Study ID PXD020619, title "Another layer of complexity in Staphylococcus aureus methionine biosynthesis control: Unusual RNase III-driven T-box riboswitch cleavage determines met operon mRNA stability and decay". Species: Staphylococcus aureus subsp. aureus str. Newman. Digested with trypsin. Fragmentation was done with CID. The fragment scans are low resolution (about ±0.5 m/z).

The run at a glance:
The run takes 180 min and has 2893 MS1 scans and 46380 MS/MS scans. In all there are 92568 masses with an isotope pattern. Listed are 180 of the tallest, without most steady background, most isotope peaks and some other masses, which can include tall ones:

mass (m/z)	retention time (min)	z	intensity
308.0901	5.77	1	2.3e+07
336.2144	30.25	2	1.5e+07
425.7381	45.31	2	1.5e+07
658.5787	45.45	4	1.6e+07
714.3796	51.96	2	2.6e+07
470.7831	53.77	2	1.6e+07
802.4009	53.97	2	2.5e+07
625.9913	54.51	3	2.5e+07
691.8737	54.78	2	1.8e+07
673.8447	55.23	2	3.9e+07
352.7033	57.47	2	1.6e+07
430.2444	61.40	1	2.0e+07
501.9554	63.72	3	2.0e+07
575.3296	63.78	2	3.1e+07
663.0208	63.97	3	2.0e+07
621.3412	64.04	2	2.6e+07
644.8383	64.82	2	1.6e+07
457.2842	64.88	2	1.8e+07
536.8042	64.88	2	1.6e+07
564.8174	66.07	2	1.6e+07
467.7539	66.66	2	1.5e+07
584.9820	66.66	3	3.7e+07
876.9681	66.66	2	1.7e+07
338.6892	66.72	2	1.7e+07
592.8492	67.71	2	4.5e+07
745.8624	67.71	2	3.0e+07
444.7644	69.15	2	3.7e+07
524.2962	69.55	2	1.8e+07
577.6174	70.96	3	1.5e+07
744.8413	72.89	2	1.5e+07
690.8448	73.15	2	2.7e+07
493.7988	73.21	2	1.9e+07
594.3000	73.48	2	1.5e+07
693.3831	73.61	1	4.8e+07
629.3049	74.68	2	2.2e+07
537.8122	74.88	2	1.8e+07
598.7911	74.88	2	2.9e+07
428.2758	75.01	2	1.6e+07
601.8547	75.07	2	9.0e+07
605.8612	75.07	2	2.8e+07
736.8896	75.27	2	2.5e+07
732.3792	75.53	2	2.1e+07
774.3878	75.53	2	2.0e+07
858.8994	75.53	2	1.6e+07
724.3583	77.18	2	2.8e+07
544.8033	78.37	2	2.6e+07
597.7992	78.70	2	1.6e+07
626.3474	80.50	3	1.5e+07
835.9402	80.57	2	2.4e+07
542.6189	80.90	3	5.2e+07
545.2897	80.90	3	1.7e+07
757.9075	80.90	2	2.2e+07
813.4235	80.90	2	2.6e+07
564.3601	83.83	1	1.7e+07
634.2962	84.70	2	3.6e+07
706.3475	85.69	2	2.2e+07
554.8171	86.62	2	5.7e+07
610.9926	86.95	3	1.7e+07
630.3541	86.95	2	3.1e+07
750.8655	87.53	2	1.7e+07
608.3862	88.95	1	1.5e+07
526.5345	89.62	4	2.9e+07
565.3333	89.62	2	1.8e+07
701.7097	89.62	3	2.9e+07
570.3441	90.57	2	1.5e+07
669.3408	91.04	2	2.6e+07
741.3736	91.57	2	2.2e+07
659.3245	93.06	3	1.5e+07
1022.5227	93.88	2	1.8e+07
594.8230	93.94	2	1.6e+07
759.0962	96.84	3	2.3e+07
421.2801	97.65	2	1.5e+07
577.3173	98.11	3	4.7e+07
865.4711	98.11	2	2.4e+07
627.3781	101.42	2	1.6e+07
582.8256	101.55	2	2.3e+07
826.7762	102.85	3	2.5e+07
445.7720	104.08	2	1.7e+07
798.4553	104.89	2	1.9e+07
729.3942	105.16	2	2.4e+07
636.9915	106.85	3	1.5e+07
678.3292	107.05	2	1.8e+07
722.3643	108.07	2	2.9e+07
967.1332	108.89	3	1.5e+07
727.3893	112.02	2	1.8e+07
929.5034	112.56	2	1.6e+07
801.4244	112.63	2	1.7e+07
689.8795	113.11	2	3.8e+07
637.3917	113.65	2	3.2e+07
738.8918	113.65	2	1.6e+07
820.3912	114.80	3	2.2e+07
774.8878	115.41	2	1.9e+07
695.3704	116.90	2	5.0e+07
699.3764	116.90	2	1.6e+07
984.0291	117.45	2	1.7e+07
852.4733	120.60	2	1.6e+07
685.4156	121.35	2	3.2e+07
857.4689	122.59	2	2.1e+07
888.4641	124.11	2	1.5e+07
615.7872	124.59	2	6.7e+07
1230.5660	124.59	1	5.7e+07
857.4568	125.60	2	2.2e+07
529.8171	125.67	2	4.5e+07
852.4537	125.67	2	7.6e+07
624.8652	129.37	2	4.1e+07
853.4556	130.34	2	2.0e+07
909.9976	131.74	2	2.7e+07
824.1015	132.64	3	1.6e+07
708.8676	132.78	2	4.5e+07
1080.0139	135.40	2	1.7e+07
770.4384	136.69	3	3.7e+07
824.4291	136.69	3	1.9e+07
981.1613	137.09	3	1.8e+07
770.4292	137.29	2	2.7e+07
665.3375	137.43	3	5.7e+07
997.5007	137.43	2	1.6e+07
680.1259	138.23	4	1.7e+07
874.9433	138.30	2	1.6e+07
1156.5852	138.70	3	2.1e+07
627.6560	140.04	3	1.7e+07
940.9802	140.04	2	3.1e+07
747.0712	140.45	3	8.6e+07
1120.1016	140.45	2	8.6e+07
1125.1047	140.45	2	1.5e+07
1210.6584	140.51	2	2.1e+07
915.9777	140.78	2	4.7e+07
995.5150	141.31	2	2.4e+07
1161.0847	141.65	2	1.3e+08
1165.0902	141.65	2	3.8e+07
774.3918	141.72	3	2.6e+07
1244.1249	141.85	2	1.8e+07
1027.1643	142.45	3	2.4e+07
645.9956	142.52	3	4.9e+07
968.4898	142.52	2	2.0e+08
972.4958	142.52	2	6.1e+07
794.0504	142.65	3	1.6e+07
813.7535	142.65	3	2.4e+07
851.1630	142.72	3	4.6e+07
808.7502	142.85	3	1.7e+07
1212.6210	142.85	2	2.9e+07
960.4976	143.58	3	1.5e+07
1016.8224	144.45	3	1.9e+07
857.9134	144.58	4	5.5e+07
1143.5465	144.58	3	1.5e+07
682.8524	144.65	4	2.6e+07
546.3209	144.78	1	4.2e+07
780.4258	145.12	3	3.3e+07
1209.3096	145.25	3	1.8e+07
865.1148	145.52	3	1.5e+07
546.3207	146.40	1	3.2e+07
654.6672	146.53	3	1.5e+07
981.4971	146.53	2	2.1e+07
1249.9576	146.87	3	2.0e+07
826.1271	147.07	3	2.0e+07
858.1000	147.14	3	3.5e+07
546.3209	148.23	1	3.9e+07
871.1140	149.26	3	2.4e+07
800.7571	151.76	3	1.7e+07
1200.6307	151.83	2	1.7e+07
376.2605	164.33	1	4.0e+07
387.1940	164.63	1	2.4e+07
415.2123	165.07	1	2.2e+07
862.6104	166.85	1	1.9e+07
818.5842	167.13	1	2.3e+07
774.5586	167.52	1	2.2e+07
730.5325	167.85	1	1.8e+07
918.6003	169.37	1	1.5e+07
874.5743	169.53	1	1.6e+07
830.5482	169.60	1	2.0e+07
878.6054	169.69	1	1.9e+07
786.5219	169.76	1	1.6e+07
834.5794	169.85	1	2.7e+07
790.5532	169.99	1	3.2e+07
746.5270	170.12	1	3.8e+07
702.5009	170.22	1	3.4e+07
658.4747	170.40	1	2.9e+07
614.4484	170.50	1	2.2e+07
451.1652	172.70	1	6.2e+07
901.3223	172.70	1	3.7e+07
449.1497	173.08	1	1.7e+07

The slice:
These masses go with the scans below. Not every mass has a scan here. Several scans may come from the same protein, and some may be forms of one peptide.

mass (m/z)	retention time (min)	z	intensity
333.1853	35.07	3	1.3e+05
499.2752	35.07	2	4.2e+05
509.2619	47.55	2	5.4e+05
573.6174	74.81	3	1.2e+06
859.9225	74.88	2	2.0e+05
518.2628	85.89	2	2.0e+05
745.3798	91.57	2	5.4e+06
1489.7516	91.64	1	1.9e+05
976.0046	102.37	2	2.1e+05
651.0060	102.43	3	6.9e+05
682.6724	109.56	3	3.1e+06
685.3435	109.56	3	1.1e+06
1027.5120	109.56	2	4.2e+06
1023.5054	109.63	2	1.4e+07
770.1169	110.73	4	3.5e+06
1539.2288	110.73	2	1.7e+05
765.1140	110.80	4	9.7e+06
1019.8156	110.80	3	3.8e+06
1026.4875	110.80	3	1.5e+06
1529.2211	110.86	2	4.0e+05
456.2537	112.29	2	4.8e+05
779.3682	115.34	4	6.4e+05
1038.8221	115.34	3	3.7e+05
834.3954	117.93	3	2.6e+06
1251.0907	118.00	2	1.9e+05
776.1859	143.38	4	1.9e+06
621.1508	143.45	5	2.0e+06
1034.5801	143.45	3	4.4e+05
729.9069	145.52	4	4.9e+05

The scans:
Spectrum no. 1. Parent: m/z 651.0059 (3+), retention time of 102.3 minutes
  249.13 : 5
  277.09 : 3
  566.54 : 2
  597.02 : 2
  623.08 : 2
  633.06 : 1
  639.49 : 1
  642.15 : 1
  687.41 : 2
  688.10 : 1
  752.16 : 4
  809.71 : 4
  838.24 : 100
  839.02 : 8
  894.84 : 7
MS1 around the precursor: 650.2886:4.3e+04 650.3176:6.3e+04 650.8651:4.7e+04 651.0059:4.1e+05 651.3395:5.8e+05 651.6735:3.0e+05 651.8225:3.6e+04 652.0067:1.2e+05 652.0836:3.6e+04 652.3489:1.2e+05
Fragment matches: 687.41: y(12)++, 752.16: y(13)++, 809.71: y(14)++, 838.24: y(15)++, 894.84: y(16)++, 277.09: b(2)+, 249.13: a(2)+
ID: YLGDEEISVSELKEAIR, probability 90%
Protein: Elongation factor G (fusA, P68790)

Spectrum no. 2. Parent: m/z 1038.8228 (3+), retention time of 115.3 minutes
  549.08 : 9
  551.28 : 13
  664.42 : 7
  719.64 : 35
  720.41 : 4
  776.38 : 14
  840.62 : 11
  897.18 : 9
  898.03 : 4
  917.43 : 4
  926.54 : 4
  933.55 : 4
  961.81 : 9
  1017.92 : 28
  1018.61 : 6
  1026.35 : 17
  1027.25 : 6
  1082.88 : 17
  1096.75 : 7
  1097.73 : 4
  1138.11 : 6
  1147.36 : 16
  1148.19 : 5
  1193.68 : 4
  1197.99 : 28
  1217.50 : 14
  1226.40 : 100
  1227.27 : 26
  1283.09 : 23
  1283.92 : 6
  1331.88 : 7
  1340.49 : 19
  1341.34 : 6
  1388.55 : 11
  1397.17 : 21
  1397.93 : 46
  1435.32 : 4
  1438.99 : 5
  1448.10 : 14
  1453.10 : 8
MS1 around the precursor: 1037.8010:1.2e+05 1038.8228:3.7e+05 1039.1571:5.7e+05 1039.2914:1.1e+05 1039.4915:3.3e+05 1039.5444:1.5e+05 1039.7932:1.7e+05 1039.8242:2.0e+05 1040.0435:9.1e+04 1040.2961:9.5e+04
Fragment matches: 1096.75: y(9)+, 549.08: y(9)++, 719.64: y(12)++, 840.62: y(14)++, 897.18: y(15)++, 961.81: y(16)++, 1026.35: y(17)++, 1082.88: y(18)++, 1147.36: y(19)++, 1197.99: y(20)++, 1226.40: y(21)++, 1283.09: y(22)++, 1397.17: y(24)++, 1448.10: y(25)++, 551.28: b(4)+, 664.42: b(5)+, 1435.32: b(24)++, 1138.11: y(19)-H2O++, 1438.99: y(25)-H2O++, 933.55: b(8)-H2O+, 1217.50: y(21)-H2O++ or y(21)-NH3++, 1340.49: y(23)++ or y(11)+, 1097.73: y(9)+ isotope
ID: [Carbamidomethyl]-YTNDLGTEIEEIEIPEDHLDRAEEAR, probability 85%; alternatively something unlisted, probability 15%
Protein: Elongation factor G (fusA, P68790)

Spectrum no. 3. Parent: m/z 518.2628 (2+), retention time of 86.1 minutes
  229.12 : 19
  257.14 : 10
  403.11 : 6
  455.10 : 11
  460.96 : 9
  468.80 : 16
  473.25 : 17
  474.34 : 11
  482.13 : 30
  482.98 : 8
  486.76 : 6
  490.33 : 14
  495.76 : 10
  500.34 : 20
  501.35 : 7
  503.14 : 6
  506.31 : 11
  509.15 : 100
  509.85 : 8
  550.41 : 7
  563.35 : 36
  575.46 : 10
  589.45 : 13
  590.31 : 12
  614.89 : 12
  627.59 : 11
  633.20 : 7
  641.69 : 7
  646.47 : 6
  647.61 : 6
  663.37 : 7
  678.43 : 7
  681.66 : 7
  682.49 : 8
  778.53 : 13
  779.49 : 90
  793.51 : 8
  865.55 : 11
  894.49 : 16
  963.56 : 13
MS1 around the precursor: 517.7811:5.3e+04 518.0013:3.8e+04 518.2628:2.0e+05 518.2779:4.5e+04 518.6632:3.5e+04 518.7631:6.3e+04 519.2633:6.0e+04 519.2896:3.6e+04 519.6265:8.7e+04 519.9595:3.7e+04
Fragment matches: 563.35: y(5)+, 678.43: y(6)+, 779.49: y(7)+, 257.14: b(2)+, 473.25: b(4)+, 455.10: b(4)-H2O+, 229.12: a(2)+, 509.15: p-H2O++
ID: [Delta:H(2)C(2)]-VMTDPYVGK, probability 30%; alternatively something unlisted, probability 70%
Protein: Elongation factor G (fusA, P68790), if the peptide is right

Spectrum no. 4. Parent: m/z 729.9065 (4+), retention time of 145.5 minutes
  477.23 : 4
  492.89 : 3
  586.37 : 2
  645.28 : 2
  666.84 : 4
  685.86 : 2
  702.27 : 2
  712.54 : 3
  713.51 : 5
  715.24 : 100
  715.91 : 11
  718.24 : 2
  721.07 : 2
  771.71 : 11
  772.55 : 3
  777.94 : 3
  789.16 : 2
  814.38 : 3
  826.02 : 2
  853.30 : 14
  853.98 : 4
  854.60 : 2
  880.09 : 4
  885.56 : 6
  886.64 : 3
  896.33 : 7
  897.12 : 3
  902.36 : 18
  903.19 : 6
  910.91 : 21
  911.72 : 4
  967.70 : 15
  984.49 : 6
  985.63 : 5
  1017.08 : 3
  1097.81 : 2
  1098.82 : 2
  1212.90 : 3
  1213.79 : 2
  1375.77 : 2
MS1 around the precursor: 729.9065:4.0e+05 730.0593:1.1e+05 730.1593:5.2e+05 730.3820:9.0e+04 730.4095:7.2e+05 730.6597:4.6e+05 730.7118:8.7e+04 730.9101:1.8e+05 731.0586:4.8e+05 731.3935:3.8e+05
Fragment matches: 715.24: y(13)++, 477.23: y(13)+++, 771.71: y(14)++, 853.30: y(15)++, 910.91: y(16)++, 586.37: b(5)+, 814.38: b(7)+, 984.49: b(9)+, 1212.90: b(11)+, 1375.77: b(12)+, 1213.79: b(11)+ isotope
ID: [Carbamidomethyl]-GVQLMLDAVIDYLPSPLDVKPIIGHR, probability 35%; alternatively something unlisted, probability 65%
Protein: Elongation factor G (fusA, P68790), if the peptide is right

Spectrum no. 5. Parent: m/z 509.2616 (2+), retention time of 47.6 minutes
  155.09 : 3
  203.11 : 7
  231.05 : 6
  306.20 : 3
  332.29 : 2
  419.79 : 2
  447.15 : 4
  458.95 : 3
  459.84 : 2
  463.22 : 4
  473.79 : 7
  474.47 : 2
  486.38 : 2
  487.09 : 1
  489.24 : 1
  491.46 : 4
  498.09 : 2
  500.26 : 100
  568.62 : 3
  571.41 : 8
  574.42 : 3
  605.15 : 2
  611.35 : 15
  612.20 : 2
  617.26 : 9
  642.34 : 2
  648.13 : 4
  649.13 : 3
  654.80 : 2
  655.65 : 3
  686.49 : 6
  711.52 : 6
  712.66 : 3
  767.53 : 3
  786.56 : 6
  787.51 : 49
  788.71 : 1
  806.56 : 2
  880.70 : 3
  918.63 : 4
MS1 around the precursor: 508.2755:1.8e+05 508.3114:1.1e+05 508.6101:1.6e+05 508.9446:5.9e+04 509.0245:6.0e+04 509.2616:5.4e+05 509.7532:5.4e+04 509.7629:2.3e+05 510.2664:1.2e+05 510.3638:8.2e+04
Fragment matches: 155.09: y(1)+, 571.41: y(5)+, 686.49: y(6)+, 787.51: y(7)+, 918.63: y(8)+, 231.05: b(2)+, 447.15: b(4)+, 203.11: a(2)+, 500.26: p-H2O++, 788.71: y(7)+ isotope
ID: VMTDPYVGK[Label:13C(6)15N(2)], probability 99%
Protein: Elongation factor G (fusA, P68790)

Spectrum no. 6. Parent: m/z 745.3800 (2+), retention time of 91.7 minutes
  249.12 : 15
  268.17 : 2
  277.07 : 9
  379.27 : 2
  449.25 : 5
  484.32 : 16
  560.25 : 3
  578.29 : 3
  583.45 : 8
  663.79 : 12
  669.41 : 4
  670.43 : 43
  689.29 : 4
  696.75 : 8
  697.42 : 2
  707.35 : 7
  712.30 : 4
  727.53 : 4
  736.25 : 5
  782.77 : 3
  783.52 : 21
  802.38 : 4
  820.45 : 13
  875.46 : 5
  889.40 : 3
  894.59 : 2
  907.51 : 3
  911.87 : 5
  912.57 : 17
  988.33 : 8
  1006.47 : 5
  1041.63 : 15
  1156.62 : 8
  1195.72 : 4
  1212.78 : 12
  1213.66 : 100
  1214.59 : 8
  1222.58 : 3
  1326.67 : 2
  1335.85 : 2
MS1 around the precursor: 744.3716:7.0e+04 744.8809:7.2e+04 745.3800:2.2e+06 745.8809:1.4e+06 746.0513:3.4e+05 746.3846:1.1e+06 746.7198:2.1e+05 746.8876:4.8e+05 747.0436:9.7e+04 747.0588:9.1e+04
Fragment matches: 268.17: y(2)+, 484.32: y(4)+, 583.45: y(5)+, 670.43: y(6)+, 783.52: y(7)+, 912.57: y(8)+, 1041.63: y(9)+, 1156.62: y(10)+, 1213.66: y(11)+, 1326.67: y(12)+, 663.79: y(12)++, 277.07: b(2)+, 449.25: b(4)+, 578.29: b(5)+, 707.35: b(6)+, 820.45: b(7)+, 907.51: b(8)+, 1006.47: b(9)+, 1222.58: b(11)+, 1335.85: b(12)+, 379.27: y(3)-H2O+, 894.59: y(8)-H2O+, 1195.72: y(11)-H2O+, 560.25: b(5)-H2O+, 689.29: b(6)-H2O+, 802.38: b(7)-H2O+, 889.40: b(8)-H2O+, 249.12: a(2)+, 1214.59: y(11)+ isotope
ID: YLGDEEISVSELK[Label:13C(6)15N(2)], probability 99%
Protein: Elongation factor G (fusA, P68790)

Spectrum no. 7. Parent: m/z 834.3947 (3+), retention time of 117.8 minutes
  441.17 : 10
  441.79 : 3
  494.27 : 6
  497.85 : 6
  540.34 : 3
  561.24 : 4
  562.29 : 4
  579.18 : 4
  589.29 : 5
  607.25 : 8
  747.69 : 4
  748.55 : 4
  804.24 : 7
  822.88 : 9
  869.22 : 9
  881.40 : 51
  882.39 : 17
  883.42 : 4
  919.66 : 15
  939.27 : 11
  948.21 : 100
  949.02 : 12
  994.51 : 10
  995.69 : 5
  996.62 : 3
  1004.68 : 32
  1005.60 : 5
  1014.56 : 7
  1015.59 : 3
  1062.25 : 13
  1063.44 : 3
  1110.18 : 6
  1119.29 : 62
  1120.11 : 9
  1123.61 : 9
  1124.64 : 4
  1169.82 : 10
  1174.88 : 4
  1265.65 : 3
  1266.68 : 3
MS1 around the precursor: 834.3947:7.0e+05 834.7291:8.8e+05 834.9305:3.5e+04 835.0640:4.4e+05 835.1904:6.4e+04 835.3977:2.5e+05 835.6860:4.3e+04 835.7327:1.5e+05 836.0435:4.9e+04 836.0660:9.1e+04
Fragment matches: 540.34: y(4)+, 881.40: y(7)+, 441.17: y(7)++, 994.51: y(8)+, 497.85: y(8)++, 1123.61: y(9)+, 562.29: y(9)++, 869.22: y(14)++, 919.66: y(15)++, 948.21: y(16)++, 1004.68: y(17)++, 1062.25: y(18)++, 1119.29: y(19)++, 1169.82: y(20)++, 494.27: b(4)+, 607.25: b(5)+, 1265.65: b(11)+, 1110.18: y(19)-H2O++, 589.29: b(5)-H2O+, 939.27: y(16)-H2O++ or y(16)-NH3++, 882.39: y(7)+ isotope, 995.69: y(8)+ isotope, 1124.64: y(9)+ isotope
ID: YTNDLGTEIEEIEIPEDHLDR, probability 99%
Protein: Elongation factor G (fusA, P68790)

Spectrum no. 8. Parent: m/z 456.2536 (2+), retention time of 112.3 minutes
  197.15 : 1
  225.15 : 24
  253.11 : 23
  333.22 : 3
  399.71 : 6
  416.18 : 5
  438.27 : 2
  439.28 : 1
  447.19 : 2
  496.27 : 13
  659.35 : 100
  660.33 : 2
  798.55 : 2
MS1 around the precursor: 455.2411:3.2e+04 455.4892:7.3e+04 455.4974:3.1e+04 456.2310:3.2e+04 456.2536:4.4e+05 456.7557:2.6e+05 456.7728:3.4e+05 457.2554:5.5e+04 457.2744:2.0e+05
Fragment matches: -
ID: no peptide assigned

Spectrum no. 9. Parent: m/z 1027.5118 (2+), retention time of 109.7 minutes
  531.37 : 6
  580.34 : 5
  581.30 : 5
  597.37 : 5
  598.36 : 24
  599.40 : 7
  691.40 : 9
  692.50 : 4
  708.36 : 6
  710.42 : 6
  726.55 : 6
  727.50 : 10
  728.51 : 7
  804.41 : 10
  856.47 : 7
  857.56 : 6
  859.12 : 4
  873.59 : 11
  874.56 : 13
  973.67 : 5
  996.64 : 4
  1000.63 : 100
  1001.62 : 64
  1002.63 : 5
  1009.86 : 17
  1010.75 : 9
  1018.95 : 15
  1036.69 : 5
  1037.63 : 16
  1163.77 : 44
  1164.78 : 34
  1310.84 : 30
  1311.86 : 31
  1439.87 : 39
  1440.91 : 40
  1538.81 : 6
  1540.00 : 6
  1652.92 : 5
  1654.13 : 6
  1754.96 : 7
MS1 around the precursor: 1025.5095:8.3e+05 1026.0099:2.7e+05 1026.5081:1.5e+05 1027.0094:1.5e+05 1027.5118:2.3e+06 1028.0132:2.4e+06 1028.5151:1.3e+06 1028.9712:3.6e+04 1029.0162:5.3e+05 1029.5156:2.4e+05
Fragment matches: 531.37: y(5)+, 691.40: y(6)+, 804.41: y(7)+, 1000.63: y(9)+, 1163.77: y(10)+, 1310.84: y(11)+, 1439.87: y(12)+, 1538.81: y(13)+, 1652.92: y(14)+, 597.37: b(6)-H2O+, 598.36: b(6)-NH3+, 726.55: b(7)-H2O+, 727.50: b(7)-NH3+, 873.59: b(8)-H2O+, 874.56: b(8)-NH3+, 1036.69: b(9)-H2O+, 1037.63: b(9)-NH3+, 1018.95: p-H2O++, 599.40: b(6)-NH3+ isotope, 692.50: y(6)+ isotope, 1001.62: y(9)+ isotope, 1164.78: y(10)+ isotope, 1440.91: y(12)+ isotope, 1540.00: y(13)+ isotope
ID: QATTNVEFYPVLC[Carbamidomethyl]GTAFK[Label:13C(6)15N(2)], probability 99%
Protein: Elongation factor G (fusA, P68790)

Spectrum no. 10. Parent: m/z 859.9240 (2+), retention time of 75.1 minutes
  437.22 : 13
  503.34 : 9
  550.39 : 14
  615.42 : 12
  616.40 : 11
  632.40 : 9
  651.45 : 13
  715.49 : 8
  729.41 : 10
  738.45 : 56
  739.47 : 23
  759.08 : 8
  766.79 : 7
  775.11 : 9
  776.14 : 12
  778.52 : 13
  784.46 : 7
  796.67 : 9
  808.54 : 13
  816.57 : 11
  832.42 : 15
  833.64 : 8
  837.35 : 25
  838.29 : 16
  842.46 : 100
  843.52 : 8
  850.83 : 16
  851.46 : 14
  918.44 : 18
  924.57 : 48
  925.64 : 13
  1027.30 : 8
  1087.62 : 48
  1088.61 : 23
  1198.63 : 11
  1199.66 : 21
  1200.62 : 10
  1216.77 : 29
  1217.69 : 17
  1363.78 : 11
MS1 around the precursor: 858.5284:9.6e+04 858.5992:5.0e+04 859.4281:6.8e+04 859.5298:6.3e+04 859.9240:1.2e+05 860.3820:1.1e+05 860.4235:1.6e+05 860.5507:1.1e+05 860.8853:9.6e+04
Fragment matches: 437.22: y(3)+, 550.39: y(4)+, 651.45: y(5)+, 738.45: y(6)+, 924.57: y(8)+, 1087.62: y(9)+, 1216.77: y(10)+, 1363.78: y(11)+, 775.11: y(13)++, 503.34: b(5)+, 632.40: b(6)+, 1198.63: y(10)-H2O+, 1199.66: y(10)-NH3+, 615.42: b(6)-NH3+, 759.08: b(14)-H2O++, 850.83: p-H2O++, 925.64: y(8)+ isotope, 1088.61: y(9)+ isotope, 1200.62: y(10)-NH3+ isotope, 1217.69: y(10)+ isotope
ID: LGANFEYSVSTLHDR[Label:13C(6)15N(4)], probability 99%
Protein: Elongation factor G (fusA, P68790)

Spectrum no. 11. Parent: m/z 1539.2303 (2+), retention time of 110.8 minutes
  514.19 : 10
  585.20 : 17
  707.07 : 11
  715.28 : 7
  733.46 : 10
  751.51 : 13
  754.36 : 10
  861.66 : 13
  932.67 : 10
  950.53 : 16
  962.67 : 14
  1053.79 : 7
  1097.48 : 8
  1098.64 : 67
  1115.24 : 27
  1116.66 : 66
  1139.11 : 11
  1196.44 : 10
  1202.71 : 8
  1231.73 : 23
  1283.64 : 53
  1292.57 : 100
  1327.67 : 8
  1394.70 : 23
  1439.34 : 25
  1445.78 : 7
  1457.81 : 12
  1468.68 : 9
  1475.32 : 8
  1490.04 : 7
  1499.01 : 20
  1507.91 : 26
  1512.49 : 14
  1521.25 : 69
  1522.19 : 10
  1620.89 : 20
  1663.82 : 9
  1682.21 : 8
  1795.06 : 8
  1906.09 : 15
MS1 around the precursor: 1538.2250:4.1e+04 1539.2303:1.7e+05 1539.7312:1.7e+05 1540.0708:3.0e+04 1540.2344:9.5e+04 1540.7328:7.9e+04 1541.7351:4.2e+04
Against scan 7, the neutral mass is about 576.28 Da heavier. Moved by the same mass, divided by the ion's charge: scan 7's y(4)+ to 1116.66 (y(9)+ here), y(7)+ to 1457.81 (y(12)+ here), y(17)++ to 1292.57 (y(22)++ here).
Fragment matches: 514.19: y(4)+, 585.20: y(5)+, 751.51: y(6)+, 1116.66: y(9)+, 1231.73: y(10)+, 1457.81: y(12)+, 1292.57: y(22)++, 1507.91: b(13)+, 1620.89: b(14)+, 733.46: y(6)-H2O+, 1098.64: y(9)-H2O+, 1795.06: y(15)-H2O+, 1283.64: y(22)-H2O++, 962.67: y(8)-NH3+ or y(16)-H2O++
ID: YTNDLGTEIEEIEIPEDHLDR[Label:13C(6)15N(4)]AEEAR[Label:13C(6)15N(4)], probability 90%
Protein: Elongation factor G (fusA, P68790)

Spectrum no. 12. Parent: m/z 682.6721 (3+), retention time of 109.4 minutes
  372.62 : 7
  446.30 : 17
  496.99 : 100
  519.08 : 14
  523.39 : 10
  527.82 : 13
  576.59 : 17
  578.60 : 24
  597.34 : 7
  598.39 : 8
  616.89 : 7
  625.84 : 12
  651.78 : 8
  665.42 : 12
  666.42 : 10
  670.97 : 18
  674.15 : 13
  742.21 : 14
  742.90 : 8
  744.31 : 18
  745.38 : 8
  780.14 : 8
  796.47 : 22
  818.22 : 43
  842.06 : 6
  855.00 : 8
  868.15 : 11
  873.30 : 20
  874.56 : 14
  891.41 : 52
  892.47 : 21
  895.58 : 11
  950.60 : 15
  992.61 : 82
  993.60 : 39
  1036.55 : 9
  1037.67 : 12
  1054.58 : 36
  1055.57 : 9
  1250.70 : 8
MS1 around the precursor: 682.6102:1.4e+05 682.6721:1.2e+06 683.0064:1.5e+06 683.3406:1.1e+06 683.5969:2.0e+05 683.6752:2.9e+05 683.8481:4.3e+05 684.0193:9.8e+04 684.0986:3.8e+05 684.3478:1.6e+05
Relative to scan 9, the neutral mass is about 8.01 Da lighter. Shifted by that mass: that scan's y(5)+ to 523.39, y(7)+ to 796.47, y(9)+ to 992.61.
Fragment matches: 523.39: y(5)+, 796.47: y(7)+, 895.58: y(8)+, 992.61: y(9)+, 496.99: y(9)++, 578.60: y(10)++, 651.78: y(11)++, 744.31: b(7)+, 372.62: b(7)++, 891.41: b(8)+, 446.30: b(8)++, 1054.58: b(9)+, 527.82: b(9)++, 576.59: b(10)++, 1250.70: b(11)+, 625.84: b(11)++, 665.42: y(6)-H2O+, 597.34: b(6)-H2O+, 598.39: b(6)-NH3+, 1036.55: b(9)-H2O+, 519.08: b(9)-H2O++, 616.89: b(11)-H2O++, 868.15: b(16)-H2O++, 950.60: b(17)++ or y(17)-H2O++, 745.38: b(7)+ isotope, 892.47: b(8)+ isotope, 993.60: y(9)+ isotope, 1055.57: b(9)+ isotope
ID: QATTNVEFYPVLC[Carbamidomethyl]GTAFK, probability 90%
Protein: Elongation factor G (fusA, P68790)

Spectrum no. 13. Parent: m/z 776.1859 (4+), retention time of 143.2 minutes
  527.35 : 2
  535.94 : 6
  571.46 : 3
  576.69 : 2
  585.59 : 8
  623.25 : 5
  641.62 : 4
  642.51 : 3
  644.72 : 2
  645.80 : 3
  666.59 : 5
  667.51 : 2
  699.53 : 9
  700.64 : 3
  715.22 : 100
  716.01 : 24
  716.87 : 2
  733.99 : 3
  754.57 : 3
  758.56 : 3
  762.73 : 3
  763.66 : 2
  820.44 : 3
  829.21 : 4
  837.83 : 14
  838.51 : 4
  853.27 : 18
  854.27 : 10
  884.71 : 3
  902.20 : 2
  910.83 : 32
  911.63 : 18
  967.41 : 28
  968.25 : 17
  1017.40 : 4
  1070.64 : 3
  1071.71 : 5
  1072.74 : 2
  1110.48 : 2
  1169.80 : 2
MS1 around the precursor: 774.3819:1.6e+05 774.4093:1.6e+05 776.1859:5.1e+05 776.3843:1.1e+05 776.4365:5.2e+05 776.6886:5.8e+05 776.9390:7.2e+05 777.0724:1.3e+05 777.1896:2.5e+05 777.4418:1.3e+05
Fragment matches: 820.44: y(7)+, 715.22: y(13)++, 853.27: y(15)++, 910.83: y(16)++, 967.41: y(17)++, 527.35: b(5)+, 1070.64: b(10)+, 1169.80: b(11)+, 699.53: b(13)++, 837.83: b(15)++
ID: NKGVQLMLDAVIDYLPSPLDVKPIIGHR, probability 90%
Protein: Elongation factor G (fusA, P68790)

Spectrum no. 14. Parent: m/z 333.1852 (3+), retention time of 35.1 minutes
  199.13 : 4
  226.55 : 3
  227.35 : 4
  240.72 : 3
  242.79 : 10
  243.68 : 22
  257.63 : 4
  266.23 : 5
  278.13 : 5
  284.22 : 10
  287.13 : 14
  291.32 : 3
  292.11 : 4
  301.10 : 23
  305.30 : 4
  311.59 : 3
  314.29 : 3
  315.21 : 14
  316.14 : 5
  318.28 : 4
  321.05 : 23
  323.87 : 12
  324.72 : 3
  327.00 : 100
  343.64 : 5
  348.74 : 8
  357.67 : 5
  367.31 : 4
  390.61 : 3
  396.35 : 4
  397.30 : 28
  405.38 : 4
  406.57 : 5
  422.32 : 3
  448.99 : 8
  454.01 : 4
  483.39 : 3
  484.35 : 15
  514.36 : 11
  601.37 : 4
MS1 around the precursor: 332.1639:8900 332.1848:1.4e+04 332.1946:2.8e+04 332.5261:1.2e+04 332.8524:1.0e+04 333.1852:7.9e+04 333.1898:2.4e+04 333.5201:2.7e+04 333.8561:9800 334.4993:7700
Fragment matches: 284.22: y(2)+, 397.30: y(3)+, 484.35: y(4)+, 242.79: y(4)++, 367.31: b(3)+, 514.36: b(4)+, 601.37: b(5)+, 301.10: b(5)++, 422.32: b(7)++, 266.23: y(2)-H2O+, 327.00: p-H2O+++
ID: AR[Label:13C(6)15N(4)]EFSLEK[Label:13C(6)15N(2)], probability 95%
Protein: Elongation factor G (fusA, P68790)

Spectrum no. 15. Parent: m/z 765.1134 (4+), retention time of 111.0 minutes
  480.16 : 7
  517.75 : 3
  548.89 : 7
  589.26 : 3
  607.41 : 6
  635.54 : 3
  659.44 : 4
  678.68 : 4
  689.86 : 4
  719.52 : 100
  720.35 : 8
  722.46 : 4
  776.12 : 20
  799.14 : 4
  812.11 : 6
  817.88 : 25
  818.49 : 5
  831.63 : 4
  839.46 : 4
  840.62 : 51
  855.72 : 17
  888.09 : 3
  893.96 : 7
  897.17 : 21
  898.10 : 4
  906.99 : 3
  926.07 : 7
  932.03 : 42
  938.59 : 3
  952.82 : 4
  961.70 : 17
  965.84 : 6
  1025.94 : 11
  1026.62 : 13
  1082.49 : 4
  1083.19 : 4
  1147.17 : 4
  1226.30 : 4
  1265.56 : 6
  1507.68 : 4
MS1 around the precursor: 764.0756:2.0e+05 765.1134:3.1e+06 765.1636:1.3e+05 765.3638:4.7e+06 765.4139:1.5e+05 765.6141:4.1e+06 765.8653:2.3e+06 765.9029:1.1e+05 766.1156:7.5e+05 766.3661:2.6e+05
Relative to scan 2, this peptide measures about 57.02 Da lighter. The peaks in common include scan 2's y(12)++, y(14)++, y(15)++, y(16)++, y(17)++, y(18)++, y(19)++ and y(21)++. Moved by the same mass: that scan's b(5)+ to 607.41.
Fragment matches: 548.89: y(9)++, 719.52: y(12)++, 776.12: y(13)++, 517.75: y(13)+++, 840.62: y(14)++, 897.17: y(15)++, 961.70: y(16)++, 1025.94: y(17)++, 1082.49: y(18)++, 1147.17: y(19)++, 1226.30: y(21)++, 817.88: y(21)+++, 855.72: y(22)+++, 893.96: y(23)+++, 932.03: y(24)+++, 607.41: b(5)+, 1265.56: b(11)+, 1507.68: b(13)+, 589.26: b(5)-H2O+
ID: YTNDLGTEIEEIEIPEDHLDRAEEAR, probability 99%
Protein: Elongation factor G (fusA, P68790)

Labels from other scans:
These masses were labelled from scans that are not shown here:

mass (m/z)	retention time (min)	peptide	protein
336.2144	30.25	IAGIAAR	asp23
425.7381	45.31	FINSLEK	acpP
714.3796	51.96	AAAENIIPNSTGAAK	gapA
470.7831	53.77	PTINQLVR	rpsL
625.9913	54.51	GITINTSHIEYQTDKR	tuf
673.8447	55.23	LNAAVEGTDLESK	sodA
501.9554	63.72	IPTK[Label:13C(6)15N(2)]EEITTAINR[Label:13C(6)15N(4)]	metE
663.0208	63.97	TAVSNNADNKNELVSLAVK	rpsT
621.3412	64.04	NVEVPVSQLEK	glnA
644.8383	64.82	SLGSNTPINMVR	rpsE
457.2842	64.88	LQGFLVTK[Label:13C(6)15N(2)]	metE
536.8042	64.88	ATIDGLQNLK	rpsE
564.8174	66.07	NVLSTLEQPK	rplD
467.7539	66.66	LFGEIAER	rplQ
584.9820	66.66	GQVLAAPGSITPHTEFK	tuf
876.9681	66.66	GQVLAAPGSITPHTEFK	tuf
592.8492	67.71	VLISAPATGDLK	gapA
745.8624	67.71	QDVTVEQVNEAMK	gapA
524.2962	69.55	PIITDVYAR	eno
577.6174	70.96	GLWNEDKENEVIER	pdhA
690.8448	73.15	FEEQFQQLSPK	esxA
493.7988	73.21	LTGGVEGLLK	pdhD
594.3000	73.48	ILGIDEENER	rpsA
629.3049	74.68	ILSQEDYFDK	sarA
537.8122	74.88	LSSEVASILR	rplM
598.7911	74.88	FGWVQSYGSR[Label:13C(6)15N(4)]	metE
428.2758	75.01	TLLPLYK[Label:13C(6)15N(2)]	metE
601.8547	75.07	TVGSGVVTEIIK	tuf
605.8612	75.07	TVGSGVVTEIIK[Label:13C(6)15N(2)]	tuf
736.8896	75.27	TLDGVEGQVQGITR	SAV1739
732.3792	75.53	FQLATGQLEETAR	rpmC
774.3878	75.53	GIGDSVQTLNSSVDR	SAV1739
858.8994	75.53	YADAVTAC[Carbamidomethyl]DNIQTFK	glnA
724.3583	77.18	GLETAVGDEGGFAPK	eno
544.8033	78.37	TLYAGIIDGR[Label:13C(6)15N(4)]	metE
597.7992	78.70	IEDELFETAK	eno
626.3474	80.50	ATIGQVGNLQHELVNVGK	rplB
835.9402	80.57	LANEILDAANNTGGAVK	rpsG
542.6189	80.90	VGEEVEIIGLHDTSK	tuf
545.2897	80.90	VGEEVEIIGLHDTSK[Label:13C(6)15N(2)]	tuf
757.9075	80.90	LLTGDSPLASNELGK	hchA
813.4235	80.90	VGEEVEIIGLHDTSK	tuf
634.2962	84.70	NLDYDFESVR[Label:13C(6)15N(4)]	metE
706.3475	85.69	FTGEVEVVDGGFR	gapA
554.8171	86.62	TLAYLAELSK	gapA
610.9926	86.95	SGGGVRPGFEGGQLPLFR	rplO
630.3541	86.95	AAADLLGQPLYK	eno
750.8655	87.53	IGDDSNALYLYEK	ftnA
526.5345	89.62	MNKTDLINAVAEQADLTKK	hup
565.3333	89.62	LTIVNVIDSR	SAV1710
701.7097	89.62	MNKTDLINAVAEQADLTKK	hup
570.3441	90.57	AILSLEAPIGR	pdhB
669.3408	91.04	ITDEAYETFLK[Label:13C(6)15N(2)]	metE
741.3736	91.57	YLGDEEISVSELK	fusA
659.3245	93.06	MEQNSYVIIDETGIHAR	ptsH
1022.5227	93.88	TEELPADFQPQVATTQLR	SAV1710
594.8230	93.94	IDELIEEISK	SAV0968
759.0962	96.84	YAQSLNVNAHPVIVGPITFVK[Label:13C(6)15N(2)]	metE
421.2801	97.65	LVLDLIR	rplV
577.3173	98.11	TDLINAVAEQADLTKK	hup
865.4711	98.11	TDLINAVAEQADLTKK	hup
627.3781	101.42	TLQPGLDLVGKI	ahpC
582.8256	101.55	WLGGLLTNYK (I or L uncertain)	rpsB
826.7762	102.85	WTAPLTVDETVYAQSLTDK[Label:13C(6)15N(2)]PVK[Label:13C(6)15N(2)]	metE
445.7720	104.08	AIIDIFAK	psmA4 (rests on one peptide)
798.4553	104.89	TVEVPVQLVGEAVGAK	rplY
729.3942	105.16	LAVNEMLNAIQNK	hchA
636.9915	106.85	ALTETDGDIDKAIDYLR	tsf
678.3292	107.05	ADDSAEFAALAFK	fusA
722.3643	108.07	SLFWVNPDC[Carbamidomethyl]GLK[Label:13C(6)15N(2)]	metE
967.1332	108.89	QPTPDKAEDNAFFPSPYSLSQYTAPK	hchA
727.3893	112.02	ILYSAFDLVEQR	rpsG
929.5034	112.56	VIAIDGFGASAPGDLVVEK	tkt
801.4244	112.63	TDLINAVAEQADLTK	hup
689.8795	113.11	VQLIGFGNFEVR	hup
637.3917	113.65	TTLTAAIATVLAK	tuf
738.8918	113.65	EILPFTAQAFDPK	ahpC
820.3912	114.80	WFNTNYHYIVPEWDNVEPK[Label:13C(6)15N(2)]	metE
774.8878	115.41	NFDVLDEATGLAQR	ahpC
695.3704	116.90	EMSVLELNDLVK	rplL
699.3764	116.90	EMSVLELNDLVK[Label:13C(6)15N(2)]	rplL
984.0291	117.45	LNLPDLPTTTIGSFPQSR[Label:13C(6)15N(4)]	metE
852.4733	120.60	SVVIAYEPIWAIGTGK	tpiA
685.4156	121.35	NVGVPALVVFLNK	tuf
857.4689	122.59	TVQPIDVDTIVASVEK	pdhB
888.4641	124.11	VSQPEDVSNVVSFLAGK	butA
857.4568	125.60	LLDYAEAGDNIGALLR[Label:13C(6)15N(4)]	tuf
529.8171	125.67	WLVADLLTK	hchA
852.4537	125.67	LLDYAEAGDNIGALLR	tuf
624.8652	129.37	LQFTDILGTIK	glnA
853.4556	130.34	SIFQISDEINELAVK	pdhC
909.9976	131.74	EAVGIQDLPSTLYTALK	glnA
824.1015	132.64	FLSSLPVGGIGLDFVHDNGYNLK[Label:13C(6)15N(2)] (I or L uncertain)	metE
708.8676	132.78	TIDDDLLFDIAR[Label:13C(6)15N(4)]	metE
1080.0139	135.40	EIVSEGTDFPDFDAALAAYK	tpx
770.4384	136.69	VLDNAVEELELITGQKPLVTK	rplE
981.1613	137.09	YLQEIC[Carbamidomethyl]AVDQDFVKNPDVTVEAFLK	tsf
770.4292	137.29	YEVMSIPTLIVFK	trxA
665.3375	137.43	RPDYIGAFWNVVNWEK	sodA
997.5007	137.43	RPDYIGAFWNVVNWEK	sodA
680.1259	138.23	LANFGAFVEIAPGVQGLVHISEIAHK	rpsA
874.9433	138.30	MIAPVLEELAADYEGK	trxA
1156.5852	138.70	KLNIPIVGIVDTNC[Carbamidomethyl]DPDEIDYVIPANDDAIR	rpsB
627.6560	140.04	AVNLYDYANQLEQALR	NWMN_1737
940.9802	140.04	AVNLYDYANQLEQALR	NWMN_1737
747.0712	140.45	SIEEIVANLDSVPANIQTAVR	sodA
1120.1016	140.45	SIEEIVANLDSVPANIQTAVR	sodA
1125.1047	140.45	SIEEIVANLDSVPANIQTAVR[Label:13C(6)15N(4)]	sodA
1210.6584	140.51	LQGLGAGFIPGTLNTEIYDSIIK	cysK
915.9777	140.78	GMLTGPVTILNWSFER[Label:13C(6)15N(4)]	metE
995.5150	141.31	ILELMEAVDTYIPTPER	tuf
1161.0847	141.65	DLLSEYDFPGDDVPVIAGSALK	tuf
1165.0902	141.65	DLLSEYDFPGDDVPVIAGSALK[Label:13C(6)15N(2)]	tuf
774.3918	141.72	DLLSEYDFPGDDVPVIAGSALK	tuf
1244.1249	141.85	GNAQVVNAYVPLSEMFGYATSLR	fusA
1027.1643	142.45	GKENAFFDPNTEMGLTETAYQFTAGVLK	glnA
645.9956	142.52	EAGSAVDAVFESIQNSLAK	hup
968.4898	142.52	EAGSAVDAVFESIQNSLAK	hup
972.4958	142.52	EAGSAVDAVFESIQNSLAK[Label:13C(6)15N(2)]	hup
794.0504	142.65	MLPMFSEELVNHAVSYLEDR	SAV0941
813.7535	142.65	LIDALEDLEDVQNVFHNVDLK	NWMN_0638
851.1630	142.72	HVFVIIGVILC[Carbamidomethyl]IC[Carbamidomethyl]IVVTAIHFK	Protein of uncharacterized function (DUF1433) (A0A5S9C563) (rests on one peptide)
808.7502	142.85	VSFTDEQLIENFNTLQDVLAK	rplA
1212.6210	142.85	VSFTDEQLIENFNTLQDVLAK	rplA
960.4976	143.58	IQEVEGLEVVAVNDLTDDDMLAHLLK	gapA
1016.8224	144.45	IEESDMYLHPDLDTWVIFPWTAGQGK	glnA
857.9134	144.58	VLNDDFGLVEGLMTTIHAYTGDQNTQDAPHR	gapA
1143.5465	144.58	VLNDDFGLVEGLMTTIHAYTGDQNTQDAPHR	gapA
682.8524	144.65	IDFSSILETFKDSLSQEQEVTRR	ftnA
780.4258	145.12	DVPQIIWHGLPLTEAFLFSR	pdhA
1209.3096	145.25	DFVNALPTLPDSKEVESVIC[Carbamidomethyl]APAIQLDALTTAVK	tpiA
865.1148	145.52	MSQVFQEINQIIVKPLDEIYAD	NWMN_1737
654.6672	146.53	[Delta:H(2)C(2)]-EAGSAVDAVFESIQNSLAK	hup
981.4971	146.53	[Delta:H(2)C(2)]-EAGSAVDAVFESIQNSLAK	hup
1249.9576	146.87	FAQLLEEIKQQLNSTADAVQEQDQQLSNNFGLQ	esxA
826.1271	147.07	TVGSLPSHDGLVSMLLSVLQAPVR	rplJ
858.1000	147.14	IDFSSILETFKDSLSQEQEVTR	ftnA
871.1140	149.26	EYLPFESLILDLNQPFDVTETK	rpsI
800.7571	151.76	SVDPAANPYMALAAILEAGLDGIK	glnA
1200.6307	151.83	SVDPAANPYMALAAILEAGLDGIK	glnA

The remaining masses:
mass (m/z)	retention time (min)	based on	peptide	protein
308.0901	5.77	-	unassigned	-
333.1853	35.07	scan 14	AR[Label:13C(6)15N(4)]EFSLEK[Label:13C(6)15N(2)]	fusA
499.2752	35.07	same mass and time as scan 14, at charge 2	AR[Label:13C(6)15N(4)]EFSLEK[Label:13C(6)15N(2)]	fusA
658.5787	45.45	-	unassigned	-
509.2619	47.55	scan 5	VMTDPYVGK[Label:13C(6)15N(2)]	fusA
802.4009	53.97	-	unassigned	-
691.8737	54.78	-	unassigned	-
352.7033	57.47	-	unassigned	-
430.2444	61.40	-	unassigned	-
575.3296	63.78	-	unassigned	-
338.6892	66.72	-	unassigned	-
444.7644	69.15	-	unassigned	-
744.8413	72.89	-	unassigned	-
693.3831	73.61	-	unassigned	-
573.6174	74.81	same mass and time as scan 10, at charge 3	LGANFEYSVSTLHDR[Label:13C(6)15N(4)]	fusA
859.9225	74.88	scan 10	LGANFEYSVSTLHDR[Label:13C(6)15N(4)]	fusA
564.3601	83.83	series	likely a PEG-type polymer or detergent, in a series with steps of C2H4O	-
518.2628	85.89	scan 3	[Delta:H(2)C(2)]-VMTDPYVGK (only a guess)	fusA, if the peptide is right
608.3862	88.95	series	likely a PEG-type polymer or detergent, in a series with steps of C2H4O	-
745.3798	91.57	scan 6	YLGDEEISVSELK[Label:13C(6)15N(2)]	fusA
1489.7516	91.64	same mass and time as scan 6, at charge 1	YLGDEEISVSELK[Label:13C(6)15N(2)]	fusA
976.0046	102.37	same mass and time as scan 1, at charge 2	YLGDEEISVSELKEAIR	fusA
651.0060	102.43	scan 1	YLGDEEISVSELKEAIR	fusA
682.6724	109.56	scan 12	QATTNVEFYPVLC[Carbamidomethyl]GTAFK	fusA
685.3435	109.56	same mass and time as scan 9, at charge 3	QATTNVEFYPVLC[Carbamidomethyl]GTAFK[Label:13C(6)15N(2)]	fusA
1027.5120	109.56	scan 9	QATTNVEFYPVLC[Carbamidomethyl]GTAFK[Label:13C(6)15N(2)]	fusA
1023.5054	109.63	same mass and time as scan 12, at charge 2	QATTNVEFYPVLC[Carbamidomethyl]GTAFK	fusA
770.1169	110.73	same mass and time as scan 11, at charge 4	YTNDLGTEIEEIEIPEDHLDR[Label:13C(6)15N(4)]AEEAR[Label:13C(6)15N(4)]	fusA
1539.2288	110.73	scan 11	YTNDLGTEIEEIEIPEDHLDR[Label:13C(6)15N(4)]AEEAR[Label:13C(6)15N(4)]	fusA
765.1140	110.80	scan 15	YTNDLGTEIEEIEIPEDHLDRAEEAR	fusA
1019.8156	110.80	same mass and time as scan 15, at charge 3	YTNDLGTEIEEIEIPEDHLDRAEEAR	fusA
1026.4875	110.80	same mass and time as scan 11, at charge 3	YTNDLGTEIEEIEIPEDHLDR[Label:13C(6)15N(4)]AEEAR[Label:13C(6)15N(4)]	fusA
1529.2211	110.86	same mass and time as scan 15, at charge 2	YTNDLGTEIEEIEIPEDHLDRAEEAR	fusA
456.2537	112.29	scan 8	unassigned	-
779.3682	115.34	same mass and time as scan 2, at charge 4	[Carbamidomethyl]-YTNDLGTEIEEIEIPEDHLDRAEEAR	fusA
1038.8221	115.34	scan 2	[Carbamidomethyl]-YTNDLGTEIEEIEIPEDHLDRAEEAR	fusA
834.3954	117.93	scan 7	YTNDLGTEIEEIEIPEDHLDR	fusA
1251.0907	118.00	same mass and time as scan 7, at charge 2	YTNDLGTEIEEIEIPEDHLDR	fusA
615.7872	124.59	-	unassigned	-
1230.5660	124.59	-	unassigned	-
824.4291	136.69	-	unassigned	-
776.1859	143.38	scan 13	NKGVQLMLDAVIDYLPSPLDVKPIIGHR	fusA
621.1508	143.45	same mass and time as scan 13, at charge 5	NKGVQLMLDAVIDYLPSPLDVKPIIGHR	fusA
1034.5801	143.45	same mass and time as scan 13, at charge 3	NKGVQLMLDAVIDYLPSPLDVKPIIGHR	fusA
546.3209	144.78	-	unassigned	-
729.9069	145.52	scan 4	[Carbamidomethyl]-GVQLMLDAVIDYLPSPLDVKPIIGHR (only a guess)	fusA, if the peptide is right
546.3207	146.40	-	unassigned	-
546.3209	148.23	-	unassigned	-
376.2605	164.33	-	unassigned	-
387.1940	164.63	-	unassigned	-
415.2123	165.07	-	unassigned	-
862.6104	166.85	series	likely a PEG-type polymer or detergent, in a series with steps of C2H4O	-
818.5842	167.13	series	likely a PEG-type polymer or detergent, in a series with steps of C2H4O	-
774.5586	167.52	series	likely a PEG-type polymer or detergent, in a series with steps of C2H4O	-
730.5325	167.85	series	likely a PEG-type polymer or detergent, in a series with steps of C2H4O	-
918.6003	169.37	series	likely a PEG-type polymer or detergent, in a series with steps of C2H4O	-
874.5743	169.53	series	likely a PEG-type polymer or detergent, in a series with steps of C2H4O	-
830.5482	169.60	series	likely a PEG-type polymer or detergent, in a series with steps of C2H4O	-
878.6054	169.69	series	likely a PEG-type polymer or detergent, in a series with steps of C2H4O	-
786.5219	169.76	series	likely a PEG-type polymer or detergent, in a series with steps of C2H4O	-
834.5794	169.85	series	likely a PEG-type polymer or detergent, in a series with steps of C2H4O	-
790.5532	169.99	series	likely a PEG-type polymer or detergent, in a series with steps of C2H4O	-
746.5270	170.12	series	likely a PEG-type polymer or detergent, in a series with steps of C2H4O	-
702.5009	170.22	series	likely a PEG-type polymer or detergent, in a series with steps of C2H4O	-
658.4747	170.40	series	likely a PEG-type polymer or detergent, in a series with steps of C2H4O	-
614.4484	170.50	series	likely a PEG-type polymer or detergent, in a series with steps of C2H4O	-
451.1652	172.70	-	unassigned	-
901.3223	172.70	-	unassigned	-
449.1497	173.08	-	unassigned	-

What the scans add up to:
- Scans 1, 2, 5, 6, 7, 9, 10, 11, 12, 13, 14 and 15: 9 peptides of Elongation factor G (fusA, P68790). These scans cover residues 2-9, 140-154, 186-211, 229-291 and 316-324 of its 693 residues. Scans 3 and 4 may belong here too.